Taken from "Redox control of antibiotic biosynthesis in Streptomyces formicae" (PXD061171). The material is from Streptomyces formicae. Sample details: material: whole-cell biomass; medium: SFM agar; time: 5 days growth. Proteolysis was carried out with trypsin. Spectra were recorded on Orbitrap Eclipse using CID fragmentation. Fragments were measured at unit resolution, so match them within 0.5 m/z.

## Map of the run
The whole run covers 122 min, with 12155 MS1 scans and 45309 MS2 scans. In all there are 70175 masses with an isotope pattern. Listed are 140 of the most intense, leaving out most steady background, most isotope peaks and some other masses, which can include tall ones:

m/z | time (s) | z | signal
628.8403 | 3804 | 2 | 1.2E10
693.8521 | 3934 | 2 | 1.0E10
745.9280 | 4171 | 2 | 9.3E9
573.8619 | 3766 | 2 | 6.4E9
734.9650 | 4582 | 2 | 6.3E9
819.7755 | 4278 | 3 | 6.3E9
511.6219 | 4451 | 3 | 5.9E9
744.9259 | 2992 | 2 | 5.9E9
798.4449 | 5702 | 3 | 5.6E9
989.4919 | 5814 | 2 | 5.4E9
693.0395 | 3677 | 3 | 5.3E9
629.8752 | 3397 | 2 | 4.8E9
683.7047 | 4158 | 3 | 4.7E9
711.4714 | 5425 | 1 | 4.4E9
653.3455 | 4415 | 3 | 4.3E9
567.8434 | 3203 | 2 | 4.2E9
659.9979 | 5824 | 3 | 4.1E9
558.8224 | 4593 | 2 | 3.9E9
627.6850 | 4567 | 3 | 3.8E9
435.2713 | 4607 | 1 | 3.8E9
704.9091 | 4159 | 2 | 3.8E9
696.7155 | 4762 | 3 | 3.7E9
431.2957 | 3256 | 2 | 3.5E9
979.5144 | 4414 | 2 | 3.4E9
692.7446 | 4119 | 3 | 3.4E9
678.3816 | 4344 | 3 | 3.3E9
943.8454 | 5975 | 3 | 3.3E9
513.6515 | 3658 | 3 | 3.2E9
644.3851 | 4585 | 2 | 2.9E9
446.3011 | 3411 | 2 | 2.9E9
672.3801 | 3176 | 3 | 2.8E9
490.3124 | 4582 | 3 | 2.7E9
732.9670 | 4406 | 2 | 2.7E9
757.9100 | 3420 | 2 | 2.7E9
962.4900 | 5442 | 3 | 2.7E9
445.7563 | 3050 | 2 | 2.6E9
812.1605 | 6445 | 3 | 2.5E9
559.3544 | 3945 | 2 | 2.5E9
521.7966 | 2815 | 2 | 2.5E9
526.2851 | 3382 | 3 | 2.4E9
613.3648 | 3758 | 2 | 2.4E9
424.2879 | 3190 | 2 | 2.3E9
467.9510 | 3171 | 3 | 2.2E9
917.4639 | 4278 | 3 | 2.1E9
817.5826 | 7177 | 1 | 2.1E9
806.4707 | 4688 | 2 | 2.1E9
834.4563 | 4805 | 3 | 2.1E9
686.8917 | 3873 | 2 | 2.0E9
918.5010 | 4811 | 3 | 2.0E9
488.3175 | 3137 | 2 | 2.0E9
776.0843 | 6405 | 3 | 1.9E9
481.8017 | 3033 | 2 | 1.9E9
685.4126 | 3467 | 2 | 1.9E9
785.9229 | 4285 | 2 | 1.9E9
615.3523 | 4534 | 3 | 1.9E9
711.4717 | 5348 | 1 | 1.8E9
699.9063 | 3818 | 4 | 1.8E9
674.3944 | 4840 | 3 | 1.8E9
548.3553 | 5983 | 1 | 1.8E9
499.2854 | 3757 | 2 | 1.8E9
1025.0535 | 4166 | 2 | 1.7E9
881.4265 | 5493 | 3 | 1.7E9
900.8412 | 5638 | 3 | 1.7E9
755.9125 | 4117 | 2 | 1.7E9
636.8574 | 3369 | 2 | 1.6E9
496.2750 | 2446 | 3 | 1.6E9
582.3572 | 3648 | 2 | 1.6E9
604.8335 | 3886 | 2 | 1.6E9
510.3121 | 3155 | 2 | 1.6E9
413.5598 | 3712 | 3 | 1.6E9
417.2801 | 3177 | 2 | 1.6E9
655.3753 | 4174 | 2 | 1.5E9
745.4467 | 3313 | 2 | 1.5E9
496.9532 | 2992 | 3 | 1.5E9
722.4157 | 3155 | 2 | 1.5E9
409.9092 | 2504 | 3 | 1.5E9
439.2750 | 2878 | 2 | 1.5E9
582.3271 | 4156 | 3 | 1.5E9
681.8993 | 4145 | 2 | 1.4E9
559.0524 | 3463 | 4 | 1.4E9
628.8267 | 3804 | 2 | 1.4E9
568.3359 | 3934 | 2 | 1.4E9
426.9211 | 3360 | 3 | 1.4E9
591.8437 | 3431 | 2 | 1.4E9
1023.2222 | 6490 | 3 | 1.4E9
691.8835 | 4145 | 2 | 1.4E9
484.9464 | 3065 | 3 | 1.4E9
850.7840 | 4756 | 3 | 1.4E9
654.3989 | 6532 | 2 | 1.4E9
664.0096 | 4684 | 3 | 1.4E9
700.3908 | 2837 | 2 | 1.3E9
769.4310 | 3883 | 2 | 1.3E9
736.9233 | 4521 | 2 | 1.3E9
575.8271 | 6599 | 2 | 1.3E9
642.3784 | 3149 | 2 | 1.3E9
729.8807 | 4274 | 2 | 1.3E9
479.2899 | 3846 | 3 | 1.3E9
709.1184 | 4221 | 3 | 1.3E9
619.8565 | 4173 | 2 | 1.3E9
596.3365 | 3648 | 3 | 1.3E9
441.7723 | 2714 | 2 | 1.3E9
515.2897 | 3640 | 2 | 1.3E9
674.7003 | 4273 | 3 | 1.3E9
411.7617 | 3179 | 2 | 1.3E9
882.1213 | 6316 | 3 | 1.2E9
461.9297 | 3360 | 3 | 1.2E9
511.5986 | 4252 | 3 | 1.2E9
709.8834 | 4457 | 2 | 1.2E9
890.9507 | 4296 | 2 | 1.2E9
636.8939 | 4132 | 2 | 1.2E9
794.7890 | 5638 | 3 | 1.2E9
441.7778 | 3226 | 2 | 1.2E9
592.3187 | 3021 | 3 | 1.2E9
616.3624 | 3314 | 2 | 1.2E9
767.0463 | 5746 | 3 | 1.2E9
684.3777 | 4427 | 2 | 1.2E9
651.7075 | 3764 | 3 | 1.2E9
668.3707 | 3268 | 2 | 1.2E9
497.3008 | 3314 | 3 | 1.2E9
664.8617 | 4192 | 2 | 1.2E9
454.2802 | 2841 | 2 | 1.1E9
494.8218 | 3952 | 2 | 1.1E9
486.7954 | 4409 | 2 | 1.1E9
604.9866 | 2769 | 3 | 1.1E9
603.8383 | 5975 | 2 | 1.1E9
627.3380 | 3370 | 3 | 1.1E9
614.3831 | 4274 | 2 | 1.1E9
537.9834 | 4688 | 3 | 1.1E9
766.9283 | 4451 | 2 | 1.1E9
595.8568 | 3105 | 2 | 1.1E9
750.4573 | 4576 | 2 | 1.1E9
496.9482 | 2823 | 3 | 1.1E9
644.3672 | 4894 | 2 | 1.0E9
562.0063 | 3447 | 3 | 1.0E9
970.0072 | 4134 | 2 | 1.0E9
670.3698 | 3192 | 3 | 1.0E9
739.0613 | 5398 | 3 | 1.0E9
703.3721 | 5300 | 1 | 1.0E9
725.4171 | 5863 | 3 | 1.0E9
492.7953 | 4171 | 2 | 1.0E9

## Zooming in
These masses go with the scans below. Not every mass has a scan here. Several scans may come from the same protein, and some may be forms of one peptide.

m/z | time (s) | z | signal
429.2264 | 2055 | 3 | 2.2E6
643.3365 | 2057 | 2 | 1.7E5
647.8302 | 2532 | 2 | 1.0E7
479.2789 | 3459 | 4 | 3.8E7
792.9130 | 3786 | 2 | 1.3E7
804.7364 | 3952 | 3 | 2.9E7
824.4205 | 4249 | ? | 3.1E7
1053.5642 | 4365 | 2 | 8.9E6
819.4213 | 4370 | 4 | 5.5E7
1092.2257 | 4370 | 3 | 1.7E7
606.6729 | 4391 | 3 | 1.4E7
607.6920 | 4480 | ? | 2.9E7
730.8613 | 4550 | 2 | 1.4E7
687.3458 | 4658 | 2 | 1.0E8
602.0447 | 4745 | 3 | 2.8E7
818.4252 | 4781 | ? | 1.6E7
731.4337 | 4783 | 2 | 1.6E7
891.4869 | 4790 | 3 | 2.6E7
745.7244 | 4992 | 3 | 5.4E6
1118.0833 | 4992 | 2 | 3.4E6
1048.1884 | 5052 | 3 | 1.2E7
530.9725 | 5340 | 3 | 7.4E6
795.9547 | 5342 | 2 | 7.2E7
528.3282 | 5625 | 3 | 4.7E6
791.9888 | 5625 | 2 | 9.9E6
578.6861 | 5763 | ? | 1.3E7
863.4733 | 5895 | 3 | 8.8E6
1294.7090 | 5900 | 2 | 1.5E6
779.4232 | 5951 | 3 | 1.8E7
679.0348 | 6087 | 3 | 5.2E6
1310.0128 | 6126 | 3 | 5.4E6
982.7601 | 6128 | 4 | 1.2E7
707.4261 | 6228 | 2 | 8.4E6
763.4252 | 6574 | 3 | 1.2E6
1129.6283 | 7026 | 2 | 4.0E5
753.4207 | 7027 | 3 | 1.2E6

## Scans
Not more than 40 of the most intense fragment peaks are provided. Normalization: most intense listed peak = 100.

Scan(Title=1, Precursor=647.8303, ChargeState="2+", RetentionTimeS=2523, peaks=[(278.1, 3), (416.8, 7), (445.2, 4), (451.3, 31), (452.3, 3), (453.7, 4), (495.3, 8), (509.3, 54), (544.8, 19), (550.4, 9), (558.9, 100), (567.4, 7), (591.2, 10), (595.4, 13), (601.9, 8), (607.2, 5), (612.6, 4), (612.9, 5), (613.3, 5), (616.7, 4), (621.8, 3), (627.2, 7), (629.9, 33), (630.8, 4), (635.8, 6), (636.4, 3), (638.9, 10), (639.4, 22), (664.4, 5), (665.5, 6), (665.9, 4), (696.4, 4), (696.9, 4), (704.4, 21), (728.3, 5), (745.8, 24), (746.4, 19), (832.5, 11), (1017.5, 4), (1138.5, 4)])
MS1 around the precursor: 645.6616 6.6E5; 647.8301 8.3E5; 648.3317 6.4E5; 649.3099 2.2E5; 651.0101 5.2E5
Rank 1: (+304.21)-YVHQGQVC(+57.02)
Probability: 0.99
Source protein: Aldehyde dehydrogenase (KY5_4437, A0A291QDC7)
Peak assignments: 278.1 [y2+]; 416.8 [b4++]; 509.3 [b6++]; 550.4 [b2-NH3+ or b7-NH3++]; 558.9 [b7++]; 567.4 [b2+]; 591.2 [y5+]; 638.9 [p-H2O++]; 704.4 [b3+]; 728.3 [y6+]; 832.5 [b4+]; 1017.5 [b6+]

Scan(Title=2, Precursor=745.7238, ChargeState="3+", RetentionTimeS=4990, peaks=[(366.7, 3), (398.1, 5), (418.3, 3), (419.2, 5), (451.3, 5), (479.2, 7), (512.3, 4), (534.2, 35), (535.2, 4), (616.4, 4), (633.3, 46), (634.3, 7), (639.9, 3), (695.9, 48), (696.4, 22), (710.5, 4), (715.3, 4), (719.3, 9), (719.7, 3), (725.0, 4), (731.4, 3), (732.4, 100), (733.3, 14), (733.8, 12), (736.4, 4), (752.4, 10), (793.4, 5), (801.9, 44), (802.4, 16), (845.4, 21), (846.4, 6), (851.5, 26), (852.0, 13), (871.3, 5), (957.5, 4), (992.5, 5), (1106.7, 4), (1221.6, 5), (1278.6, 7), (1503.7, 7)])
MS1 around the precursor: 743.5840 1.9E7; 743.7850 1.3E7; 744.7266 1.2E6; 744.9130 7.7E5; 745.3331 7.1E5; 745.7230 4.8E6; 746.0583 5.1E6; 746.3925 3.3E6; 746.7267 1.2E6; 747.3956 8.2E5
Rank 1: (+304.21)-LTNVPGAGDNFLVVDEDR
Probability: 0.99
Source protein: Translation initiation factor IF-2 (infB, A0A291QGN2)
Peak assignments: 418.3 [b1+]; 419.2 [y3+]; 534.2 [y4+]; 535.2 [y4+ iso1]; 616.4 [b3-NH3+]; 633.3 [y5+]; 634.3 [y5+ iso1]; 639.9 [y11++]; 695.9 [b11++]; 715.3 [y6-NH3+]; 732.4 [b4+]; 733.3 [b4+ iso1]; 752.4 [y14++ or b12++]; 801.9 [y15++ or b13++]; 845.4 [y7+]; 846.4 [y7+ iso1]; 851.5 [b14++]; 957.5 [b7+]; 992.5 [y8+]; 1221.6 [y10+]; 1278.6 [y11+]; 1503.7 [y14+]

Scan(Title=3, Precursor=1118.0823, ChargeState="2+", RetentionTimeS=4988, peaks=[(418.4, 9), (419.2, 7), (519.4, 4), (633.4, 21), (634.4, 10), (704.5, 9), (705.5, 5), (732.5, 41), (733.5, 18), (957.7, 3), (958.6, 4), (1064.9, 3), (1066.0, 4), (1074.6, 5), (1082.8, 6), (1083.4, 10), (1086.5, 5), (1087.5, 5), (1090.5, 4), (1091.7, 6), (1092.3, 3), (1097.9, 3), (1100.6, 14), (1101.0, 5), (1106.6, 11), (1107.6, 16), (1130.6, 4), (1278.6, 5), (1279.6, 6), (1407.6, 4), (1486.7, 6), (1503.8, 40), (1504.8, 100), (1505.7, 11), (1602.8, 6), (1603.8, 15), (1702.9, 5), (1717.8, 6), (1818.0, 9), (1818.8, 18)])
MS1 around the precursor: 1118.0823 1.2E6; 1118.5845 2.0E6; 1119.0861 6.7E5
Same neutral mass as scan 2, at another charge and at about the same time. Shared peaks include scan 2's b1+, b4+, b7+, y3+, y11+ and y14+.
Rank 1: (+304.21)-LTNVPGAGDNFLVVDEDR
Probability: 0.99
Source protein: Translation initiation factor IF-2 (infB, A0A291QGN2)
Peak assignments: 418.4 [b1+]; 419.2 [y3+]; 519.4 [b2+]; 633.4 [b3+ or y5+]; 704.5 [a4+]; 732.5 [b4+]; 733.5 [b4+ iso1]; 957.7 [b7+]; 1106.6 [y9+]; 1278.6 [y11+]; 1486.7 [y14-NH3+]; 1503.8 [y14+]; 1602.8 [y15+]; 1818.0 [y17+]

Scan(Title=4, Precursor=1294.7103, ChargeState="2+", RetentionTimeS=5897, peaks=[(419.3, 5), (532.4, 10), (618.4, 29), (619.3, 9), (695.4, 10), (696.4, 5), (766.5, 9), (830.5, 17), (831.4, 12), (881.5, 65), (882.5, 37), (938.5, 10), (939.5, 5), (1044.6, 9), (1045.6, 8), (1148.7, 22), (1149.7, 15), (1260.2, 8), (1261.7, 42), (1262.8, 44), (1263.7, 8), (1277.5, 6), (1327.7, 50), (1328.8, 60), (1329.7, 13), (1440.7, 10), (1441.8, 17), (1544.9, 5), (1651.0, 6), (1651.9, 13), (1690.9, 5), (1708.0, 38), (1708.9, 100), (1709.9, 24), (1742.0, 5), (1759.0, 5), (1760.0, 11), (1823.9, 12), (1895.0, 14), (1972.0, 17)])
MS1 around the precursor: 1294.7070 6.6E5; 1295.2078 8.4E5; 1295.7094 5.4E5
Rank 1: (+304.21)-NIYADGPILPSVTLPDGTVWR
Probability: 0.99
Source protein: Putative secreted alkaline phosphatase (KY5_0421, A0A291Q135)
Peak assignments: 419.3 [b1+]; 532.4 [b2+]; 618.4 [y5+]; 619.3 [y5+ iso1]; 695.4 [b3+]; 696.4 [b3+ iso1]; 766.5 [b4+]; 830.5 [y7+]; 881.5 [b5+]; 882.5 [b5+ iso1]; 938.5 [b6+]; 939.5 [b6+ iso1]; 1044.6 [y9+]; 1045.6 [y9+ iso1]; 1148.7 [b8+]; 1149.7 [b8+ iso1]; 1261.7 [b9+]; 1327.7 [y12+]; 1440.7 [y13+]; 1544.9 [b12+]; 1651.0 [y15+]; 1690.9 [y16-NH3+]; 1708.0 [y16+]; 1742.0 [b14-NH3+]; 1759.0 [b14+]

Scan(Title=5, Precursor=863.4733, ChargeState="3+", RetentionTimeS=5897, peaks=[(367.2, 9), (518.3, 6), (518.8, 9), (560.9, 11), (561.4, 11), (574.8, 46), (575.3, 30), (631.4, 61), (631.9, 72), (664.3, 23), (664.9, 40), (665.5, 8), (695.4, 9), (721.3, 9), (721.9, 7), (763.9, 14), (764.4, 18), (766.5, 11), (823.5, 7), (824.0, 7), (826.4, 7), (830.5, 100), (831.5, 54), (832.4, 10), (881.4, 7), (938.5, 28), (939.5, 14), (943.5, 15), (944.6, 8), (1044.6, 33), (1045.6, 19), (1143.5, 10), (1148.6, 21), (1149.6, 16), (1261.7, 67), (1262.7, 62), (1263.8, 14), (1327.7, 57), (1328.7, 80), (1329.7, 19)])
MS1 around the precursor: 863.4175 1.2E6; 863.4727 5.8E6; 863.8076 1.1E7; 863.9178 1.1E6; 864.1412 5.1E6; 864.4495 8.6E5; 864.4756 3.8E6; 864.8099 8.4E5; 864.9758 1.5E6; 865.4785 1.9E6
The same neutral mass as scan 4, in a different charge state and at about the same time. Recurring here: scan 4's b4+, b5+, b6+, b8+, b9+, y7+, y9+ and y12+.
Rank 1: (+304.21)-NIYADGPILPSVTLPDGTVWR
Probability: 0.99
Source protein: Putative secreted alkaline phosphatase (KY5_0421, A0A291Q135)
Peak assignments: 367.2 [y6++]; 518.3 [b7++]; 561.4 [y4+]; 574.8 [b8++]; 631.4 [b9++]; 664.9 [y12++]; 695.4 [b3+]; 721.3 [y13++]; 763.9 [b12-H2O++]; 766.5 [b4+]; 823.5 [b13++]; 826.4 [y15++]; 830.5 [y7+]; 831.5 [y7+ iso1]; 881.4 [b5+]; 938.5 [b6+]; 939.5 [b6+ iso1]; 943.5 [y8+]; 944.6 [y8+ iso1]; 1044.6 [y9+]; 1045.6 [y9+ iso1]; 1143.5 [y10+]; 1148.6 [b8+]; 1149.6 [b8+ iso1]; 1261.7 [b9+]; 1262.7 [b9+ iso1]; 1327.7 [y12+]

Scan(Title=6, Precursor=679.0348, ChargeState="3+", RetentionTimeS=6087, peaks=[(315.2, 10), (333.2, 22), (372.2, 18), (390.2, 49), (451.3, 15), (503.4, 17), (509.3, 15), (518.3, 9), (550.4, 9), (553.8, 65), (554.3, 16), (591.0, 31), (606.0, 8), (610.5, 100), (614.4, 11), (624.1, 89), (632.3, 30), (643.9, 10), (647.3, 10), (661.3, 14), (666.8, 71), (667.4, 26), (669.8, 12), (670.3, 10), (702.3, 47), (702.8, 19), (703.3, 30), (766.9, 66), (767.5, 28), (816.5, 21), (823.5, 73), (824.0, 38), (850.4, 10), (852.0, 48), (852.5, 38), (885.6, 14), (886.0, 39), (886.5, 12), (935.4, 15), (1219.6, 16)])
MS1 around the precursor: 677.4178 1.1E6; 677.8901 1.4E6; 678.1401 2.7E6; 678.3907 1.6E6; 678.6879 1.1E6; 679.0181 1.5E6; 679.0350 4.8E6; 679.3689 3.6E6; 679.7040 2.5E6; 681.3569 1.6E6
Rank 1: (+304.21)-EEEITEAIIAELGGTR
Probability: 0.90
Source protein: Aldehyde dehydrogenase (KY5_4437, A0A291QDC7)
Peak assignments: 315.2 [y3-H2O+]; 333.2 [y3+]; 372.2 [y4-H2O+]; 390.2 [y4+]; 503.4 [y5+]; 518.3 [b6++]; 553.8 [b7++]; 610.5 [b8++]; 614.4 [y6-H2O+]; 632.3 [y6+]; 666.8 [b9++]; 702.3 [b10++]; 703.3 [y7+]; 766.9 [b11++]; 816.5 [y8+]; 823.5 [b12++]; 852.0 [b13++]; 1219.6 [b8+]

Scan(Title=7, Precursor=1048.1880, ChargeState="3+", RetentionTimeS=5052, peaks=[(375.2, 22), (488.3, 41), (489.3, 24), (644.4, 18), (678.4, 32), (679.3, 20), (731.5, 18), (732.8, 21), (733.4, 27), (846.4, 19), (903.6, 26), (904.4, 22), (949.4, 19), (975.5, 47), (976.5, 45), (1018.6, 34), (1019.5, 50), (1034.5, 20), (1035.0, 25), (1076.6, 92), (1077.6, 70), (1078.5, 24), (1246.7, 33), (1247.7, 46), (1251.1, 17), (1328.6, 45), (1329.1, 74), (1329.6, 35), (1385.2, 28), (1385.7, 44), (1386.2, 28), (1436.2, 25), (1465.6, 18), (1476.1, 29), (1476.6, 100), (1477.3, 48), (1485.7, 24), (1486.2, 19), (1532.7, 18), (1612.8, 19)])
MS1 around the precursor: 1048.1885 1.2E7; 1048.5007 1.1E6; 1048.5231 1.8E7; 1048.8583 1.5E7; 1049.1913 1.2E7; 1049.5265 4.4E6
Rank 1: (+304.21)-ANTSPAETPQYFGEVDIDGDSGVLTVR
Probability: 0.90
Source protein: Putative secreted alkaline phosphatase (KY5_0421, A0A291Q135)
Peak assignments: 375.2 [y3+]; 488.3 [y4+]; 644.4 [y6+]; 678.4 [b4+]; 731.5 [y7+]; 846.4 [y8+ or b6+]; 903.6 [y9+]; 949.4 [b15++]; 975.5 [b7+]; 1018.6 [y10+]; 1076.6 [b8+]; 1077.6 [b8+ iso1]; 1246.7 [y12+]; 1328.6 [b23++]

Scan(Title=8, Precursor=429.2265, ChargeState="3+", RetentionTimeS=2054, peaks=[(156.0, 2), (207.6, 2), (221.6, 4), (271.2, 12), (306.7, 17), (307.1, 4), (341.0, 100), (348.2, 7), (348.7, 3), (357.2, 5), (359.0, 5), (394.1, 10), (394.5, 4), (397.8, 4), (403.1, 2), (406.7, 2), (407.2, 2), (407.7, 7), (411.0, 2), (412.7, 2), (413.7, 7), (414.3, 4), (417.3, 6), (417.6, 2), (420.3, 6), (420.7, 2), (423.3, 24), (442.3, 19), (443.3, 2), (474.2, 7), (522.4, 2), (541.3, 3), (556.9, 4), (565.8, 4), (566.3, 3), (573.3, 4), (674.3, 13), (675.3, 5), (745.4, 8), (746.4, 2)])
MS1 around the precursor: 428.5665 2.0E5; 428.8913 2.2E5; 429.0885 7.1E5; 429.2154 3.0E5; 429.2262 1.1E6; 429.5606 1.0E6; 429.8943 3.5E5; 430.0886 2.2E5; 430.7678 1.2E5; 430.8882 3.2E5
Rank 1: (+304.21)-HVATVC(+57.02)ASH
Probability: 0.99
Source protein: Aldehyde dehydrogenase (KY5_4437, A0A291QDC7)
Peak assignments: 156.0 [y1+]; 221.6 [b1++]; 271.2 [b2++]; 306.7 [b3++]; 357.2 [b4++]; 406.7 [b5++]; 414.3 [a1+]; 442.3 [b1+]; 443.3 [b1+ iso1]; 474.2 [y4+]; 522.4 [b7++]; 541.3 [b2+]; 573.3 [y5+]; 674.3 [y6+]; 675.3 [y6+ iso1]; 745.4 [y7+]; 746.4 [y7+ iso1]

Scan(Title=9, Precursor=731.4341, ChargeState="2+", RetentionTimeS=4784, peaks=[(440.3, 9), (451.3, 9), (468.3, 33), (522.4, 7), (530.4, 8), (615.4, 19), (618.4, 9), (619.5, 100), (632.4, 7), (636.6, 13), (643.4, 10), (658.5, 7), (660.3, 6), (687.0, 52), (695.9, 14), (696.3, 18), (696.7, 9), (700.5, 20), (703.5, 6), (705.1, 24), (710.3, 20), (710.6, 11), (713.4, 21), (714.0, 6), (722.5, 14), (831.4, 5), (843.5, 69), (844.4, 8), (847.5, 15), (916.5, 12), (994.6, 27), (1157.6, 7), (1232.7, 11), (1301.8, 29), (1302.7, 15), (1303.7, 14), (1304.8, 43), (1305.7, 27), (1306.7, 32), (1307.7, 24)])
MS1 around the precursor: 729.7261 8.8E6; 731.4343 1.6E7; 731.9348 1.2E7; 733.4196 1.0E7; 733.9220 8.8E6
Rank 1: (+304.21)-YFDIPK(+304.21)A
Probability: 0.75
Source protein: Sterol-binding (KY5_2839, A0A291Q8P2), if the peptide is right
Peak assignments: 440.3 [a1+]; 468.3 [b1+]; 522.4 [y2+]; 615.4 [b2+]; 619.5 [y3+]; 687.0 [b6++]; 722.5 [p-H2O++]; 843.5 [b4+]; 844.4 [b4+ iso1]; 847.5 [y5+]; 994.6 [y6+]

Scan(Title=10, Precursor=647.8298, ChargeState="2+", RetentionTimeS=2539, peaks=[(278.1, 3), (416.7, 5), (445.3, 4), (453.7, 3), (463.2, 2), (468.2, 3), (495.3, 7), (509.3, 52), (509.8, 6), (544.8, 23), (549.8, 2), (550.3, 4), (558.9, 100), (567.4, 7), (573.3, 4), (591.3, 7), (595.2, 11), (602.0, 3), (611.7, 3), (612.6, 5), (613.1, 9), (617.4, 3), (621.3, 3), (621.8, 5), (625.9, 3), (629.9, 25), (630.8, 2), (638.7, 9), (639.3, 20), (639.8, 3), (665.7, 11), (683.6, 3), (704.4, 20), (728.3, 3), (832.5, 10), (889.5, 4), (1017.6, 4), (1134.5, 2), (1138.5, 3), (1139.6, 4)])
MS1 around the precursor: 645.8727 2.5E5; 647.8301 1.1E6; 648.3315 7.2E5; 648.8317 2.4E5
The same precursor as scan 1 and at about the same time. Recurring here: scan 1's b3+, b4+, b6+, b6++, b7++, y2+, y5+ and y6+.
Rank 1: (+304.21)-YVHQGQVC(+57.02)
Probability: 0.99
Source protein: Aldehyde dehydrogenase (KY5_4437, A0A291QDC7)
Peak assignments: 278.1 [y2+]; 463.2 [y4+]; 468.2 [b1+]; 509.3 [b6++]; 558.9 [b7++]; 567.4 [b2+]; 573.3 [y5-H2O+]; 591.3 [y5+]; 638.7 [p-H2O++]; 704.4 [b3+]; 728.3 [y6+]; 832.5 [b4+]; 889.5 [b5+]; 1017.6 [b6+]

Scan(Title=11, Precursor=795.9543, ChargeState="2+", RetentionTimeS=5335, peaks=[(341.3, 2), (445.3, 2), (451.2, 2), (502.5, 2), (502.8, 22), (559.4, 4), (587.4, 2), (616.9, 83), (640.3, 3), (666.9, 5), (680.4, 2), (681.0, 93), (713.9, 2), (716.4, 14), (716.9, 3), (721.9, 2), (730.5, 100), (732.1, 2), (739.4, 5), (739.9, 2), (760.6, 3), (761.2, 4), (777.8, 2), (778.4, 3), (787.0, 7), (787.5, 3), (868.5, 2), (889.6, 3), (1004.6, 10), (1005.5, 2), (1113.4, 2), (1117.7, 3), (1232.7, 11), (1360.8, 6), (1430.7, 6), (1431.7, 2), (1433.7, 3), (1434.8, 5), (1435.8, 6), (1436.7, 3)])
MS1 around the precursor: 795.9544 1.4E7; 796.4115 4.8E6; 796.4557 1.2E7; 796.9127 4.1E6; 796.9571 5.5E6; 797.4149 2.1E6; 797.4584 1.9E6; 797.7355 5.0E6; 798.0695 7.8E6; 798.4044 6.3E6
Rank 1: (+304.21)-RVSLEDLDQVL
Probability: 0.99
Source protein: Translation initiation factor IF-2 (infB, A0A291QGN2)
Peak assignments: 341.3 [y3-H2O+]; 445.3 [b5++]; 502.8 [b6++]; 559.4 [b7++]; 616.9 [b8++]; 681.0 [b9++]; 730.5 [b10++]; 760.6 [b4+]; 787.0 [p-H2O++]; 889.6 [b5+]; 1004.6 [b6+]; 1005.5 [b6+ iso1]; 1117.7 [b7+]; 1232.7 [b8+]; 1360.8 [b9+]

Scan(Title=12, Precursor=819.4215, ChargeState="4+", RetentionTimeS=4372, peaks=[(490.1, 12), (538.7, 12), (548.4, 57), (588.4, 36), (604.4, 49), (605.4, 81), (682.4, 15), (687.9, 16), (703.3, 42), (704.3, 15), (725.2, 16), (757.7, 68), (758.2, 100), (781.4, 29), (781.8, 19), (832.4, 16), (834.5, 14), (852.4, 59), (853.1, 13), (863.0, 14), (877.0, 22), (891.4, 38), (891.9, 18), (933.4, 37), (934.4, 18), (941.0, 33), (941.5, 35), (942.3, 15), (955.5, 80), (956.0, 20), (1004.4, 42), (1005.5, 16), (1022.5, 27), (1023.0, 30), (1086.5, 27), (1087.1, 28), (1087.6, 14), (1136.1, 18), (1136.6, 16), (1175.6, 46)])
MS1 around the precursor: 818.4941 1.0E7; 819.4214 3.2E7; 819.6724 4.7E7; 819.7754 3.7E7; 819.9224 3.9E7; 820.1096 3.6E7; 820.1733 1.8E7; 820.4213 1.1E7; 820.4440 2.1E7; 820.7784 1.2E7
Rank 1: (+304.21)-TNVVAGEAGGITQHIGAYQVATEVNGEER
Probability: 0.90
Source protein: Translation initiation factor IF-2 (infB, A0A291QGN2)
Peak assignments: 490.1 [y4+]; 604.4 [y5+]; 703.3 [y6+]; 704.3 [y6+ iso1]; 832.4 [y7+]; 877.0 [b15++]; 933.4 [y8+]; 934.4 [y8+ iso1]; 941.0 [b17++]; 1004.4 [y9+]; 1005.5 [y9+ iso1]; 1023.0 [b18++]; 1136.1 [b20++]

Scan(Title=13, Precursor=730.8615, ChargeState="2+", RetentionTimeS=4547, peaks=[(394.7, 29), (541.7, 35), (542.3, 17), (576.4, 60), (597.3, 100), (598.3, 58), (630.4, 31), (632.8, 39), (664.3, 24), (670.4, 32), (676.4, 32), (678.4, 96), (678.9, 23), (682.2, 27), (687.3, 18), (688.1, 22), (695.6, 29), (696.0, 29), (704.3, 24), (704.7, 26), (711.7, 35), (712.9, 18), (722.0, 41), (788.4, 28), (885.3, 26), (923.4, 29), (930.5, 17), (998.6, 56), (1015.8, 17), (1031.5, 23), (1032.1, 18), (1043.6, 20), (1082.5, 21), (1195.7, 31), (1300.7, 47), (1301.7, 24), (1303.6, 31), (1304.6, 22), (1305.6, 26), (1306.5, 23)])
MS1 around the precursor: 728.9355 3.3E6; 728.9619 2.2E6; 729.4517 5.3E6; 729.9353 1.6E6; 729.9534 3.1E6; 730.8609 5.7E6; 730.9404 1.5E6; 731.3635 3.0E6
Rank 1: (+304.21)-RDPDFFLC(+57.02)S
Probability: 0.95
Source protein: Putative secreted alkaline phosphatase (KY5_0421, A0A291Q135)
Peak assignments: 541.7 [b6++]; 576.4 [b2+]; 678.4 [b8++]; 722.0 [p-H2O++]; 788.4 [y6+]; 885.3 [y7+]; 1082.5 [b6+]; 1195.7 [b7+]

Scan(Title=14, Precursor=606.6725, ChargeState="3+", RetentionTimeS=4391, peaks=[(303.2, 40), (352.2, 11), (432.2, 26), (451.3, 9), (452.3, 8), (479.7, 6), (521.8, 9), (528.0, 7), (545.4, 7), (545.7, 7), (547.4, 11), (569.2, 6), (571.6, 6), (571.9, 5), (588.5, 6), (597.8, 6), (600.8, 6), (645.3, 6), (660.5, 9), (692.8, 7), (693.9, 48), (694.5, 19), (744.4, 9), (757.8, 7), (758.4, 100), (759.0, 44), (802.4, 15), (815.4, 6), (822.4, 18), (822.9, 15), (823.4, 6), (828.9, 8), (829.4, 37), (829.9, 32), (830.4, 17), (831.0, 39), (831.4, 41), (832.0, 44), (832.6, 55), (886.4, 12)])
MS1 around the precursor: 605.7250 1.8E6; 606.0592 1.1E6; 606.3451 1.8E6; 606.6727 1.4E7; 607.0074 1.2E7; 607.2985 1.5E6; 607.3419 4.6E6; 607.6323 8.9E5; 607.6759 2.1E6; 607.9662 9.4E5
Rank 1: (+304.21)-ELIAAIAERDEQR
Probability: 0.99
Source protein: Putative regulator PutR for proline utilization, GntR family (KY5_6923, A0A291QJQ0)
Peak assignments: 303.2 [y2+]; 352.2 [y5++]; 432.2 [y3+]; 547.4 [y4+ or b2+]; 600.8 [p-H2O+++]; 660.5 [b3+]; 692.8 [y12++]; 693.9 [b10++]; 758.4 [b11++]; 802.4 [b5+]; 815.4 [y6-NH3+]; 822.4 [b12++]; 832.6 [y6+]; 886.4 [y7-NH3+]

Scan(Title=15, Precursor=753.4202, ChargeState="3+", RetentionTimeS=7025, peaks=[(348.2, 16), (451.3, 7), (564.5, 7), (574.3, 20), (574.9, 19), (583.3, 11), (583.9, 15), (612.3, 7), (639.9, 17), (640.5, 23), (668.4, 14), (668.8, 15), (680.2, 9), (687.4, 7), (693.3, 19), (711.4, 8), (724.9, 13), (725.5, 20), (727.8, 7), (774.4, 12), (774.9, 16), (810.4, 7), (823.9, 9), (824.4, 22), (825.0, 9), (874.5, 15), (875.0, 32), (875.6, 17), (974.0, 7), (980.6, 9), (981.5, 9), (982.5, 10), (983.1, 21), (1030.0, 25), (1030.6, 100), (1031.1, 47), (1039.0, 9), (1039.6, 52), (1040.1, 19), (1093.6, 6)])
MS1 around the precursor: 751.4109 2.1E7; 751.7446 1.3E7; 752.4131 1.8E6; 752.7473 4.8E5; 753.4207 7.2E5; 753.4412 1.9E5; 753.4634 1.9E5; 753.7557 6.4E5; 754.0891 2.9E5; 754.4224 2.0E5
Rank 1: (+304.21)-LEFLGDSVLGLVVTDTLY
Probability: 0.90
Source protein: Ribonuclease 3 (rnc, A0A291QGE3)
Peak assignments: 612.3 [y5+]; 639.9 [b9++]; 668.8 [b10++]; 693.3 [y6-H2O+]; 711.4 [y6+]; 724.9 [b11++]; 774.9 [b12++]; 810.4 [y7+]; 824.4 [b13++]; 874.5 [b14++]; 980.6 [y9+]; 982.5 [b16++]; 1030.6 [b17-H2O++]; 1039.6 [b17++]; 1093.6 [y10+]

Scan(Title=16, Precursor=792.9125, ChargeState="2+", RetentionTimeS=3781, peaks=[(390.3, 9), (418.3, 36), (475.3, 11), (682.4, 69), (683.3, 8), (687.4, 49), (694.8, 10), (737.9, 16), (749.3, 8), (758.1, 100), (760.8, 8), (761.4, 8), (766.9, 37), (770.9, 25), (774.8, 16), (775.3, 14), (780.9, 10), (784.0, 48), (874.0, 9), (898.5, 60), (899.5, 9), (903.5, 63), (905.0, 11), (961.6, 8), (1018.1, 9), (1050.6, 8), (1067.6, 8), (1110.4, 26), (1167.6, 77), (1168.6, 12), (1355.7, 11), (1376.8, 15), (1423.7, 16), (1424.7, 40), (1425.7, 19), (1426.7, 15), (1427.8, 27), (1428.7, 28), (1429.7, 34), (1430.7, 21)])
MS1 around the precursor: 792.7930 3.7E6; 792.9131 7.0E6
Rank 1: (+304.21)-LGPDTDFTGTTR
Probability: 0.85
Source protein: Putative secreted alkaline phosphatase (KY5_0421, A0A291Q135)
Peak assignments: 390.3 [a1+]; 418.3 [b1+]; 475.3 [b2+]; 682.4 [y6+]; 683.3 [y6+ iso1]; 687.4 [b4+]; 784.0 [p-H2O++]; 898.5 [y8+]; 899.5 [y8+ iso1]; 903.5 [b6+]; 1050.6 [b7+]; 1110.4 [y10+]; 1167.6 [y11+]; 1168.6 [y11+ iso1]

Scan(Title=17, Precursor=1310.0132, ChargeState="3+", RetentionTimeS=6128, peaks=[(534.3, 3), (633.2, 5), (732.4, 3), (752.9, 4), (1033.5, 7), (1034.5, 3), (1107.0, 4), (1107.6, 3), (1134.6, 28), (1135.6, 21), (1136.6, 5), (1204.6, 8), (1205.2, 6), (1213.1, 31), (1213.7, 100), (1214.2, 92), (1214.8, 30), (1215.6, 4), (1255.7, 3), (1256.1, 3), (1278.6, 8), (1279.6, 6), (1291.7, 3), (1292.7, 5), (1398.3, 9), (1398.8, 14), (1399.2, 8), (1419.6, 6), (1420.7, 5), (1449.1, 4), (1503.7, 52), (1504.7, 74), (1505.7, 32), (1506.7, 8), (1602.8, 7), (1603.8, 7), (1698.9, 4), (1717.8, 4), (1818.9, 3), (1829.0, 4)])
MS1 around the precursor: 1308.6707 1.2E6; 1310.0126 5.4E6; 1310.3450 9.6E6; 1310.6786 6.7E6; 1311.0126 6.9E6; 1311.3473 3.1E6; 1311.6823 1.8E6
Relative to scan 3, the neutral mass is about 1692.87 Da heavier. Recurring here: scan 3's y11+, y14+ and y15+.
Rank 1: (+304.21)-GENVEEATPSTPVLVLGLTNVPGAGDNFLVVDEDR
Probability: 0.90
Source protein: Translation initiation factor IF-2 (infB, A0A291QGN2)
Peak assignments: 534.3 [y4+]; 633.2 [y5+]; 732.4 [y6+]; 1033.5 [b7+]; 1034.5 [b7+ iso1]; 1134.6 [b8+]; 1135.6 [b8+ iso1]; 1213.1 [b21++]; 1255.7 [y24++]; 1278.6 [y11+]; 1279.6 [y11+ iso1]; 1419.6 [b11+]; 1420.7 [b11+ iso1]; 1503.7 [y14+]; 1602.8 [y15+]; 1698.9 [y16-H2O+]

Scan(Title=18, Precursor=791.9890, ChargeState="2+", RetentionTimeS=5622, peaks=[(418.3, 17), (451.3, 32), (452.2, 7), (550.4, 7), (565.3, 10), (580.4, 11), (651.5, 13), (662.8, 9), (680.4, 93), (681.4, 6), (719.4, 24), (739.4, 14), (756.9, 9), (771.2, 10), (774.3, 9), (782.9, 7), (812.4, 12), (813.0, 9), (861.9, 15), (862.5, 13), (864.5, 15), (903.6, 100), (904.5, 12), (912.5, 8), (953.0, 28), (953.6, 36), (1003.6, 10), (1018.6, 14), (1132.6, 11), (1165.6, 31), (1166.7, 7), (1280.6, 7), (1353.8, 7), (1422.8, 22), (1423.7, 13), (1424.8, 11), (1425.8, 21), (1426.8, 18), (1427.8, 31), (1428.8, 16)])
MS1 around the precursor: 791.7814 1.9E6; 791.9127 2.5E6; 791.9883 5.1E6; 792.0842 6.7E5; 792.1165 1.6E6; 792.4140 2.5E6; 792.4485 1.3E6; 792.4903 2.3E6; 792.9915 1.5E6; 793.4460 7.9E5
Rank 1: (+304.21)-LFDPLIEK(+304.21)
Probability: 0.99
Source protein: Ribonuclease 3 (rnc, A0A291QGE3)
Peak assignments: 418.3 [b1+]; 451.3 [y1+]; 452.2 [y1+ iso1]; 565.3 [b2+]; 580.4 [y2+]; 680.4 [b3+]; 681.4 [b3+ iso1]; 782.9 [p-H2O++]; 862.5 [a5+]; 903.6 [y5+]; 904.5 [y5+ iso1]; 1003.6 [b6+]; 1018.6 [y6+]; 1132.6 [b7+]; 1165.6 [y7+]; 1166.7 [y7+ iso1]

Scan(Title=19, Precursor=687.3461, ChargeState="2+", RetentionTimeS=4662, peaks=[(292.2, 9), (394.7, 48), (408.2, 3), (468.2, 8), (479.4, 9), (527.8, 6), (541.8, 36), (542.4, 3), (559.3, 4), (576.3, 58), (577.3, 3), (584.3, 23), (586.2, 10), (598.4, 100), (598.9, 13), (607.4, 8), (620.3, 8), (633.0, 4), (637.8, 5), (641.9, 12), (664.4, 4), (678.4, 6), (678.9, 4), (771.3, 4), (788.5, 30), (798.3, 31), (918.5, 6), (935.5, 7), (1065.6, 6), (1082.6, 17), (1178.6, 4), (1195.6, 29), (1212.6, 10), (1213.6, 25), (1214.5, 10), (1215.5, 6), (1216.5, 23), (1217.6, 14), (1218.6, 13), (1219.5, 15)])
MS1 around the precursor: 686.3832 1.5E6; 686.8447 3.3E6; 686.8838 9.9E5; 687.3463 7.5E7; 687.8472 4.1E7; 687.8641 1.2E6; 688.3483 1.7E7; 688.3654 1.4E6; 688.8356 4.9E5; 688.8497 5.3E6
Compared with scan 13, this peptide measures about 87.03 Da lighter. The peaks in common include that scan's b2+, b6+, b6++ and b7+. Shifted by that mass: that scan's y7+ to 798.3 (y6+ here).
Rank 1: (+304.21)-RDPDFFLC(+57.02)
Probability: 0.98
Source protein: Putative secreted alkaline phosphatase (KY5_0421, A0A291Q135)
Peak assignments: 292.2 [y2+]; 394.7 [b4++]; 468.2 [b5++]; 541.8 [b6++]; 559.3 [b2-NH3+]; 576.3 [b2+]; 577.3 [b2+ iso1]; 586.2 [y4+]; 598.4 [b7++]; 678.4 [p-H2O++]; 771.3 [b4-NH3+]; 788.5 [b4+]; 798.3 [y6+]; 918.5 [b5-NH3+]; 935.5 [b5+]; 1065.6 [b6-NH3+]; 1082.6 [b6+]; 1178.6 [b7-NH3+]; 1195.6 [b7+]

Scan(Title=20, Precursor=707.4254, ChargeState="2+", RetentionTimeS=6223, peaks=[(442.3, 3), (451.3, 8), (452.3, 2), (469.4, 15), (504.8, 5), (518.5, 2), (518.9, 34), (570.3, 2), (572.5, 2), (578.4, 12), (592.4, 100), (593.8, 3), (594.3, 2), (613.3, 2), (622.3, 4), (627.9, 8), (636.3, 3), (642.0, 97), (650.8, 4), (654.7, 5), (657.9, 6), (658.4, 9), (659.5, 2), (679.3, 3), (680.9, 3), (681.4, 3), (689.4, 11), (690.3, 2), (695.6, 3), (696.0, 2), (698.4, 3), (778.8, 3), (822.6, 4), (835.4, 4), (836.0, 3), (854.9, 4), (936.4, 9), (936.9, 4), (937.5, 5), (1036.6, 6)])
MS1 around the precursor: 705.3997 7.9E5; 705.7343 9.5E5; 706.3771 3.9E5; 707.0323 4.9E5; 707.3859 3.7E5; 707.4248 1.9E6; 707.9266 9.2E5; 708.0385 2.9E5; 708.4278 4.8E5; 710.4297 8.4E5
Rank 1: (+304.21)-HGPLLDVFVL
Probability: 0.95
Source protein: Putative secreted alkaline phosphatase (KY5_0421, A0A291Q135)
Peak assignments: 442.3 [b1+]; 469.4 [b6++]; 518.9 [b7++]; 578.4 [b3-H2O+]; 592.4 [y5+]; 642.0 [b9++]; 681.4 [a4+]; 822.6 [b5+]; 1036.6 [b7+]

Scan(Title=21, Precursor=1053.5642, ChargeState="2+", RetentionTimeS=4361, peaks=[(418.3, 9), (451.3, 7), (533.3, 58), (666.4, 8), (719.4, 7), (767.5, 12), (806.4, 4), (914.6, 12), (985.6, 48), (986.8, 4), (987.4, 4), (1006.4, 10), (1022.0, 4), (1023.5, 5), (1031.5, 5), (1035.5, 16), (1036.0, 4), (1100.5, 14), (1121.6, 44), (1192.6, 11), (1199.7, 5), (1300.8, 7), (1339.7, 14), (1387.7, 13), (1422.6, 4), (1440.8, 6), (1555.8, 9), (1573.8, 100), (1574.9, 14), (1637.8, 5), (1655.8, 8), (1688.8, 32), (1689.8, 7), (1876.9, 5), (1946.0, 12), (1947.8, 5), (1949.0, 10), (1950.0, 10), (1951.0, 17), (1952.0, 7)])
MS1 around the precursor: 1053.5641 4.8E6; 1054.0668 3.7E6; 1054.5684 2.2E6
Rank 1: (+304.21)-LN(+0.98)GESTVDAFTSQK(+304.21)
Probability: 0.99
Source protein: Aldehyde dehydrogenase (KY5_4437, A0A291QDC7)
Peak assignments: 418.3 [b1+]; 451.3 [y1+]; 533.3 [b2+]; 666.4 [y3+]; 719.4 [b4+]; 767.5 [y4+]; 806.4 [b5+]; 914.6 [y5+]; 985.6 [y6+]; 1006.4 [b7+]; 1100.5 [y7+]; 1121.6 [b8+]; 1192.6 [b9+]; 1199.7 [y8+]; 1300.8 [y9+]; 1339.7 [b10+]; 1387.7 [y10+]; 1422.6 [b11-H2O+]; 1440.8 [b11+]; 1555.8 [y12-H2O+]; 1573.8 [y12+]; 1574.9 [y12+ iso1]; 1637.8 [b13-H2O+]; 1655.8 [b13+]; 1688.8 [y13+]; 1689.8 [y13+ iso1]

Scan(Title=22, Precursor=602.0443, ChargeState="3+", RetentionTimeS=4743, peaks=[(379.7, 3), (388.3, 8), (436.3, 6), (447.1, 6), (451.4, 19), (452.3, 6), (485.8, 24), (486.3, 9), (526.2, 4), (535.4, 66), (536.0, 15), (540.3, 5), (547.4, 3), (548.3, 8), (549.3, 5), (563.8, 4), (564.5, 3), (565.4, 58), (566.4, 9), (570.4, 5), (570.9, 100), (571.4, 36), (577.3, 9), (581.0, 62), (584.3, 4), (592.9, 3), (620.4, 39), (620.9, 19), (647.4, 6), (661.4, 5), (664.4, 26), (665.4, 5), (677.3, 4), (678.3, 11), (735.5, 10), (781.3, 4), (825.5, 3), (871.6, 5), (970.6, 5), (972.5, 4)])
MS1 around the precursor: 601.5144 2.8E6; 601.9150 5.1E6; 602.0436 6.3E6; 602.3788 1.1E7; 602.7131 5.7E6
Rank 1: (+304.21)-AADVPIVVAVNK(+304.21)
Probability: 0.99
Source protein: Translation initiation factor IF-2 (infB, A0A291QGN2)
Peak assignments: 436.3 [b6++]; 451.4 [y1+]; 452.3 [y1+ iso1]; 485.8 [b7++]; 535.4 [b8++]; 547.4 [y2-H2O+]; 548.3 [y2-NH3+]; 565.4 [y2+]; 566.4 [y2+ iso1]; 570.9 [b9++]; 620.4 [b10++]; 647.4 [y3-NH3+]; 661.4 [b4+]; 664.4 [y3+]; 665.4 [y3+ iso1]; 677.3 [b11++]; 735.5 [y4+]; 871.6 [b6+]; 970.6 [b7+]

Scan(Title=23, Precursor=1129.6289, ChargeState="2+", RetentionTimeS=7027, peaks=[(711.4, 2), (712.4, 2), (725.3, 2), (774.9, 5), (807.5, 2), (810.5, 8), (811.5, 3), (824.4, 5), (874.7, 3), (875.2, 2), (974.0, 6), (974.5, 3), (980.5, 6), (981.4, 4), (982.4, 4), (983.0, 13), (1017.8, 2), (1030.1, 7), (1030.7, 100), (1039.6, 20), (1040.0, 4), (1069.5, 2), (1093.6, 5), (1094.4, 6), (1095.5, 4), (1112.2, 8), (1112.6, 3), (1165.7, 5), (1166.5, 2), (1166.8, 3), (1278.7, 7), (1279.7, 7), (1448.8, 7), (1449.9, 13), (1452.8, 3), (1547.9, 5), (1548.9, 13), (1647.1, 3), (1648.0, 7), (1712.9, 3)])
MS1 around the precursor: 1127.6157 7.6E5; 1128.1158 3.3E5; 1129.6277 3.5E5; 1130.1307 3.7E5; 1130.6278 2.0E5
The same neutral mass as scan 15, in a different charge state and at about the same time. Shared peaks include that scan's y6+, y7+, y9+ and y10+.
Rank 1: (+304.21)-LEFLGDSVLGLVVTDTLY
Probability: 0.90
Source protein: Ribonuclease 3 (rnc, A0A291QGE3)
Peak assignments: 711.4 [y6+]; 807.5 [b4+]; 810.5 [y7+]; 811.5 [y7+ iso1]; 980.5 [y9+]; 981.4 [y9+ iso1]; 1093.6 [y10+]; 1165.7 [b8+]; 1166.5 [b8+ iso1]; 1278.7 [b9+]; 1448.8 [b11+]; 1547.9 [b12+]; 1647.1 [b13+]

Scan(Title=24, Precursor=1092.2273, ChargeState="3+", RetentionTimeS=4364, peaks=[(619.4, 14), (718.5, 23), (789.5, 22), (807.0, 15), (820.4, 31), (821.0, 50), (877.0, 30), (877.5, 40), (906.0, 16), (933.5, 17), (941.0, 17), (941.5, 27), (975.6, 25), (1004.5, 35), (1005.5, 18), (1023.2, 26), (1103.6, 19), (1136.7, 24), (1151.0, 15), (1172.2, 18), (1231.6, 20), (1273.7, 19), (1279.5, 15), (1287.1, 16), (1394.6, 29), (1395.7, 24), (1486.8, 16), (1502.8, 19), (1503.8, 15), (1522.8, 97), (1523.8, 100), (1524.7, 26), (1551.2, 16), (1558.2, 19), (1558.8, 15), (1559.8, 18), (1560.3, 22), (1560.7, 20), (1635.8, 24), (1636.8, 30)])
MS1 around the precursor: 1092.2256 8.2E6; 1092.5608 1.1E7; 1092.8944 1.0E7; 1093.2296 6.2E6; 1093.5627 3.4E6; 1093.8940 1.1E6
The same neutral mass as scan 12, at another charge and at about the same time. Recurring here: that scan's b15++, b17++, y8+ and y9+.
Rank 1: (+304.21)-TNVVAGEAGGITQHIGAYQVATEVNGEER
Probability: 0.99
Source protein: Translation initiation factor IF-2 (infB, A0A291QGN2)
Peak assignments: 619.4 [b3+]; 718.5 [b4+]; 789.5 [b5+]; 820.4 [b14++]; 877.0 [b15++]; 906.0 [b16++]; 933.5 [y8+]; 941.0 [b17++]; 975.6 [b7+]; 1004.5 [y9+]; 1005.5 [y9+ iso1]; 1103.6 [y10+]; 1151.0 [y22++]; 1231.6 [y11+]; 1273.7 [b11+]; 1279.5 [y25++]; 1287.1 [b23++]; 1394.6 [y12+]; 1395.7 [y12+ iso1]; 1502.8 [b13+]; 1503.8 [b13+ iso1]; 1522.8 [y14+]; 1523.8 [y14+ iso1]; 1551.2 [b28++]; 1635.8 [y15+]; 1636.8 [y15+ iso1]

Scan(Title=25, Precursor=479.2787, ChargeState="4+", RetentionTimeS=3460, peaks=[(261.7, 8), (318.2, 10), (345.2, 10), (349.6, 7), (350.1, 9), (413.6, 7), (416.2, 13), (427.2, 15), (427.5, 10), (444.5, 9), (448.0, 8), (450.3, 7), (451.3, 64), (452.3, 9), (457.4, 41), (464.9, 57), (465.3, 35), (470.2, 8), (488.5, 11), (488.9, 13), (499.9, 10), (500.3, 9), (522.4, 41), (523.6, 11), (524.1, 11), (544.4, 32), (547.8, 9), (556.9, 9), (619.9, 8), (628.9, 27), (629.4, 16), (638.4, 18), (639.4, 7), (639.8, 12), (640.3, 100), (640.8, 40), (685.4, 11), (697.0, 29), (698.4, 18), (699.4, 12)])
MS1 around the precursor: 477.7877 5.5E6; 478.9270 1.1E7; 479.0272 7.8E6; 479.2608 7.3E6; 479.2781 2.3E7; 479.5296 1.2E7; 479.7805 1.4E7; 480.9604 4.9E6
Rank 1: (+304.21)-THPDLPEGQLAK(+304.21)
Probability: 0.95
Source protein: Ribonuclease 3 (rnc, A0A291QGE3)
Peak assignments: 451.3 [y1+]; 452.3 [y1+ iso1]; 522.4 [y2+]; 523.6 [y2+ iso1]; 524.1 [y7++]; 547.8 [b7++]; 638.4 [y9++]; 640.8 [b9++]; 697.0 [b10++]

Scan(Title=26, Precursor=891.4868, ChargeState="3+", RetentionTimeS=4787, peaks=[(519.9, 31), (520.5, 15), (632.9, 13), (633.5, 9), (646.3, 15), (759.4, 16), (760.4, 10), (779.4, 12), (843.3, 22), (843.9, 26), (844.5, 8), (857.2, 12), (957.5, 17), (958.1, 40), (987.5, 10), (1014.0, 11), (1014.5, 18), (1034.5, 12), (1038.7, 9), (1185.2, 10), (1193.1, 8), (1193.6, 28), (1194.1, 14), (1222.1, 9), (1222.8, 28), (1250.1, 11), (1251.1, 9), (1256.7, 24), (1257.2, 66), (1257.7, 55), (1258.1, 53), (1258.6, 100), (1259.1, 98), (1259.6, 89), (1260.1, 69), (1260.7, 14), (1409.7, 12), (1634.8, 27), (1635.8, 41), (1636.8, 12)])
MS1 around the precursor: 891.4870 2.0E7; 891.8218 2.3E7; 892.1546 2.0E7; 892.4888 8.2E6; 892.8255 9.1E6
Rank 1: (+304.21)-GMLK(+304.21)PEYEEVELGTAEIR
Probability: 0.99
Source protein: Translation initiation factor IF-2 (infB, A0A291QGN2)
Peak assignments: 519.9 [b4++]; 632.9 [b6++]; 646.3 [y6+]; 759.4 [y7+]; 760.4 [y7+ iso1]; 779.4 [b8++]; 843.9 [b9++]; 957.5 [b11++]; 987.5 [y9+]; 1014.5 [b12++]; 1038.7 [b4+]; 1193.6 [b16++]; 1250.1 [b17++]; 1409.7 [b7-H2O+]; 1634.8 [y14+]

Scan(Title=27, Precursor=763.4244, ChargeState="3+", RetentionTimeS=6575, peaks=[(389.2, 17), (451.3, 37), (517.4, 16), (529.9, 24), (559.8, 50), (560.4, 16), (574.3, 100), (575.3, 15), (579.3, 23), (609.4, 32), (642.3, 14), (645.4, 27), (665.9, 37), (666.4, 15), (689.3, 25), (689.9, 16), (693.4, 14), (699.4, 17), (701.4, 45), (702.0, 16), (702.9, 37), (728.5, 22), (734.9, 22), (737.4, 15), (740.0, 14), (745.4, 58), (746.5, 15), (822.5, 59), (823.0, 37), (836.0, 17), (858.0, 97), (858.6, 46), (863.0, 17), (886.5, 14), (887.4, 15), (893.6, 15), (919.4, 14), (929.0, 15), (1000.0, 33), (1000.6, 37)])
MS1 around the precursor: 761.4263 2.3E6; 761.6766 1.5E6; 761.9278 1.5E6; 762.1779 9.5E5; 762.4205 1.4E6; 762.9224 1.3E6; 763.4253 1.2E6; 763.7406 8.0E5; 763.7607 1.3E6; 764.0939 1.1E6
Rank 1: (+304.21)-VMELAGNVVLAELAGQVDR
Probability: 0.90
Source protein: Putative regulator PutR for proline utilization, GntR family (KY5_6923, A0A291QJQ0)
Peak assignments: 389.2 [y3+]; 517.4 [y4+]; 574.3 [y5+]; 575.3 [y5+ iso1]; 609.4 [b9++]; 645.4 [y6+]; 665.9 [b10++]; 701.4 [b11++]; 822.5 [b13++]; 858.0 [b14++]; 886.5 [b15++]; 887.4 [y8+]; 1000.0 [b17++]

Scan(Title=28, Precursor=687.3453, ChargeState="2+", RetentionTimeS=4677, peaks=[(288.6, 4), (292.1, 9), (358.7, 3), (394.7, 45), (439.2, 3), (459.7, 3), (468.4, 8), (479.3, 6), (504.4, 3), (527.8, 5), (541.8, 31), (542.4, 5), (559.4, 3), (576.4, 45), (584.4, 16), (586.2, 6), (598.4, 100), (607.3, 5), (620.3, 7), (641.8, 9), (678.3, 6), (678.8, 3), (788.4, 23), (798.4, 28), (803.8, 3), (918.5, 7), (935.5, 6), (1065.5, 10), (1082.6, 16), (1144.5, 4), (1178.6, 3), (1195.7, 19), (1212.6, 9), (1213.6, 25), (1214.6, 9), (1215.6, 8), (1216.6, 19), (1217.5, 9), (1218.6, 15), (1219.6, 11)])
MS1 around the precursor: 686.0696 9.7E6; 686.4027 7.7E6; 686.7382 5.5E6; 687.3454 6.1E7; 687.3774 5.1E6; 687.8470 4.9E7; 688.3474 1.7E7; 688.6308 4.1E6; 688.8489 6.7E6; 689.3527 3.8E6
The same precursor as scan 19 and at about the same time. Shared peaks include scan 19's b5++, b6+, b6++, b7+, b7++, y2+, y4+ and y6+.
Rank 1: (+304.21)-RDPDFFLC(+57.02)
Probability: 0.99
Source protein: Putative secreted alkaline phosphatase (KY5_0421, A0A291Q135)
Peak assignments: 292.1 [y2+]; 394.7 [b4++]; 439.2 [y3+]; 468.4 [b5++]; 541.8 [b6++]; 559.4 [b2-NH3+]; 576.4 [b2+]; 586.2 [y4+]; 598.4 [b7++]; 678.3 [p-H2O++]; 788.4 [b4+]; 798.4 [y6+]; 918.5 [b5-NH3+]; 935.5 [b5+]; 1065.5 [b6-NH3+]; 1082.6 [b6+]; 1178.6 [b7-NH3+]; 1195.7 [b7+]

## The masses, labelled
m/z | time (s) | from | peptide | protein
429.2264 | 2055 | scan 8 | (+304.21)-HVATVC(+57.02)ASH | Aldehyde dehydrogenase (A0A291QDC7)
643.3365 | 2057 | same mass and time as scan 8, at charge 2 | (+304.21)-HVATVC(+57.02)ASH | Aldehyde dehydrogenase (A0A291QDC7)
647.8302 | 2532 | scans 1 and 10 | (+304.21)-YVHQGQVC(+57.02) | Aldehyde dehydrogenase (A0A291QDC7)
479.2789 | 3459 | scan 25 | (+304.21)-THPDLPEGQLAK(+304.21) | rnc
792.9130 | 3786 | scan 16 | (+304.21)-LGPDTDFTGTTR | Putative secreted alkaline phosphatase (A0A291Q135)
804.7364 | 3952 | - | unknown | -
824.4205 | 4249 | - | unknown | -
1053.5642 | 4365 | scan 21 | (+304.21)-LN(+0.98)GESTVDAFTSQK(+304.21) | Aldehyde dehydrogenase (A0A291QDC7)
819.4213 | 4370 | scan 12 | (+304.21)-TNVVAGEAGGITQHIGAYQVATEVNGEER | infB
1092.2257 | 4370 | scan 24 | (+304.21)-TNVVAGEAGGITQHIGAYQVATEVNGEER | infB
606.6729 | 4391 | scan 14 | (+304.21)-ELIAAIAERDEQR | Putative regulator PutR for proline utilization, GntR family (A0A291QJQ0)
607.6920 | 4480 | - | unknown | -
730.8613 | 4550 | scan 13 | (+304.21)-RDPDFFLC(+57.02)S | Putative secreted alkaline phosphatase (A0A291Q135)
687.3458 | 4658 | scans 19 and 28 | (+304.21)-RDPDFFLC(+57.02) | Putative secreted alkaline phosphatase (A0A291Q135)
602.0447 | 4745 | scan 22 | (+304.21)-AADVPIVVAVNK(+304.21) | infB
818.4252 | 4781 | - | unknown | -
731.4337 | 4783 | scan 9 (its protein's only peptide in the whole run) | (+304.21)-YFDIPK(+304.21)A (uncertain) | Sterol-binding (A0A291Q8P2), if the peptide is right (rests on one peptide)
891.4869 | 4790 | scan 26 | (+304.21)-GMLK(+304.21)PEYEEVELGTAEIR | infB
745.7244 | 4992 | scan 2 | (+304.21)-LTNVPGAGDNFLVVDEDR | infB
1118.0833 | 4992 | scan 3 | (+304.21)-LTNVPGAGDNFLVVDEDR | infB
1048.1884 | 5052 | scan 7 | (+304.21)-ANTSPAETPQYFGEVDIDGDSGVLTVR | Putative secreted alkaline phosphatase (A0A291Q135)
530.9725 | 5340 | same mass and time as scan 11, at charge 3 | (+304.21)-RVSLEDLDQVL | infB
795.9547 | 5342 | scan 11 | (+304.21)-RVSLEDLDQVL | infB
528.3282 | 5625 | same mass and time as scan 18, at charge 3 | (+304.21)-LFDPLIEK(+304.21) | rnc
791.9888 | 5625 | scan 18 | (+304.21)-LFDPLIEK(+304.21) | rnc
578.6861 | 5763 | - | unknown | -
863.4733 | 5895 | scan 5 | (+304.21)-NIYADGPILPSVTLPDGTVWR | Putative secreted alkaline phosphatase (A0A291Q135)
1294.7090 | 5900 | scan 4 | (+304.21)-NIYADGPILPSVTLPDGTVWR | Putative secreted alkaline phosphatase (A0A291Q135)
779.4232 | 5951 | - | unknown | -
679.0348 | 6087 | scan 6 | (+304.21)-EEEITEAIIAELGGTR | Aldehyde dehydrogenase (A0A291QDC7)
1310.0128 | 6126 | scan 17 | (+304.21)-GENVEEATPSTPVLVLGLTNVPGAGDNFLVVDEDR | infB
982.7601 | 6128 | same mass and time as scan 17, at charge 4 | (+304.21)-GENVEEATPSTPVLVLGLTNVPGAGDNFLVVDEDR | infB
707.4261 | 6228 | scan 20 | (+304.21)-HGPLLDVFVL | Putative secreted alkaline phosphatase (A0A291Q135)
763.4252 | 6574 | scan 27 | (+304.21)-VMELAGNVVLAELAGQVDR | Putative regulator PutR for proline utilization, GntR family (A0A291QJQ0)
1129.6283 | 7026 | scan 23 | (+304.21)-LEFLGDSVLGLVVTDTLY | rnc
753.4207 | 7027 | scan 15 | (+304.21)-LEFLGDSVLGLVVTDTLY | rnc

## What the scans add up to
- Scans 1, 6, 8, 10 and 21: 4 peptides of Aldehyde dehydrogenase (KY5_4437, A0A291QDC7). These scans cover residues 84-99, 238-246, 280-287 and 459-472 of its 485 residues.
- Scans 2, 3, 11, 12, 17, 22, 24 and 26: 6 peptides of Translation initiation factor IF-2 (infB, A0A291QGN2). These scans cover residues 131-159, 209-220, 336-370, 394-404 and 508-525 of its 613 residues.
- Scans 4, 5, 7, 13, 16, 19, 20 and 28: 6 peptides of Putative secreted alkaline phosphatase (KY5_0421, A0A291Q135). These scans cover residues 93-104, 179-187, 190-210, 313-322 and 479-505 of its 526 residues.
- Scans 14 and 27: 2 peptides of Putative regulator PutR for proline utilization, GntR family (KY5_6923, A0A291QJQ0). These scans cover residues 150-168 and 191-203 of its 225 residues.
- Scans 15, 18, 23 and 25: 3 peptides of Ribonuclease 3 (rnc, A0A291QGE3). These scans cover residues 63-80, 82-93 and 162-169 of its 273 residues.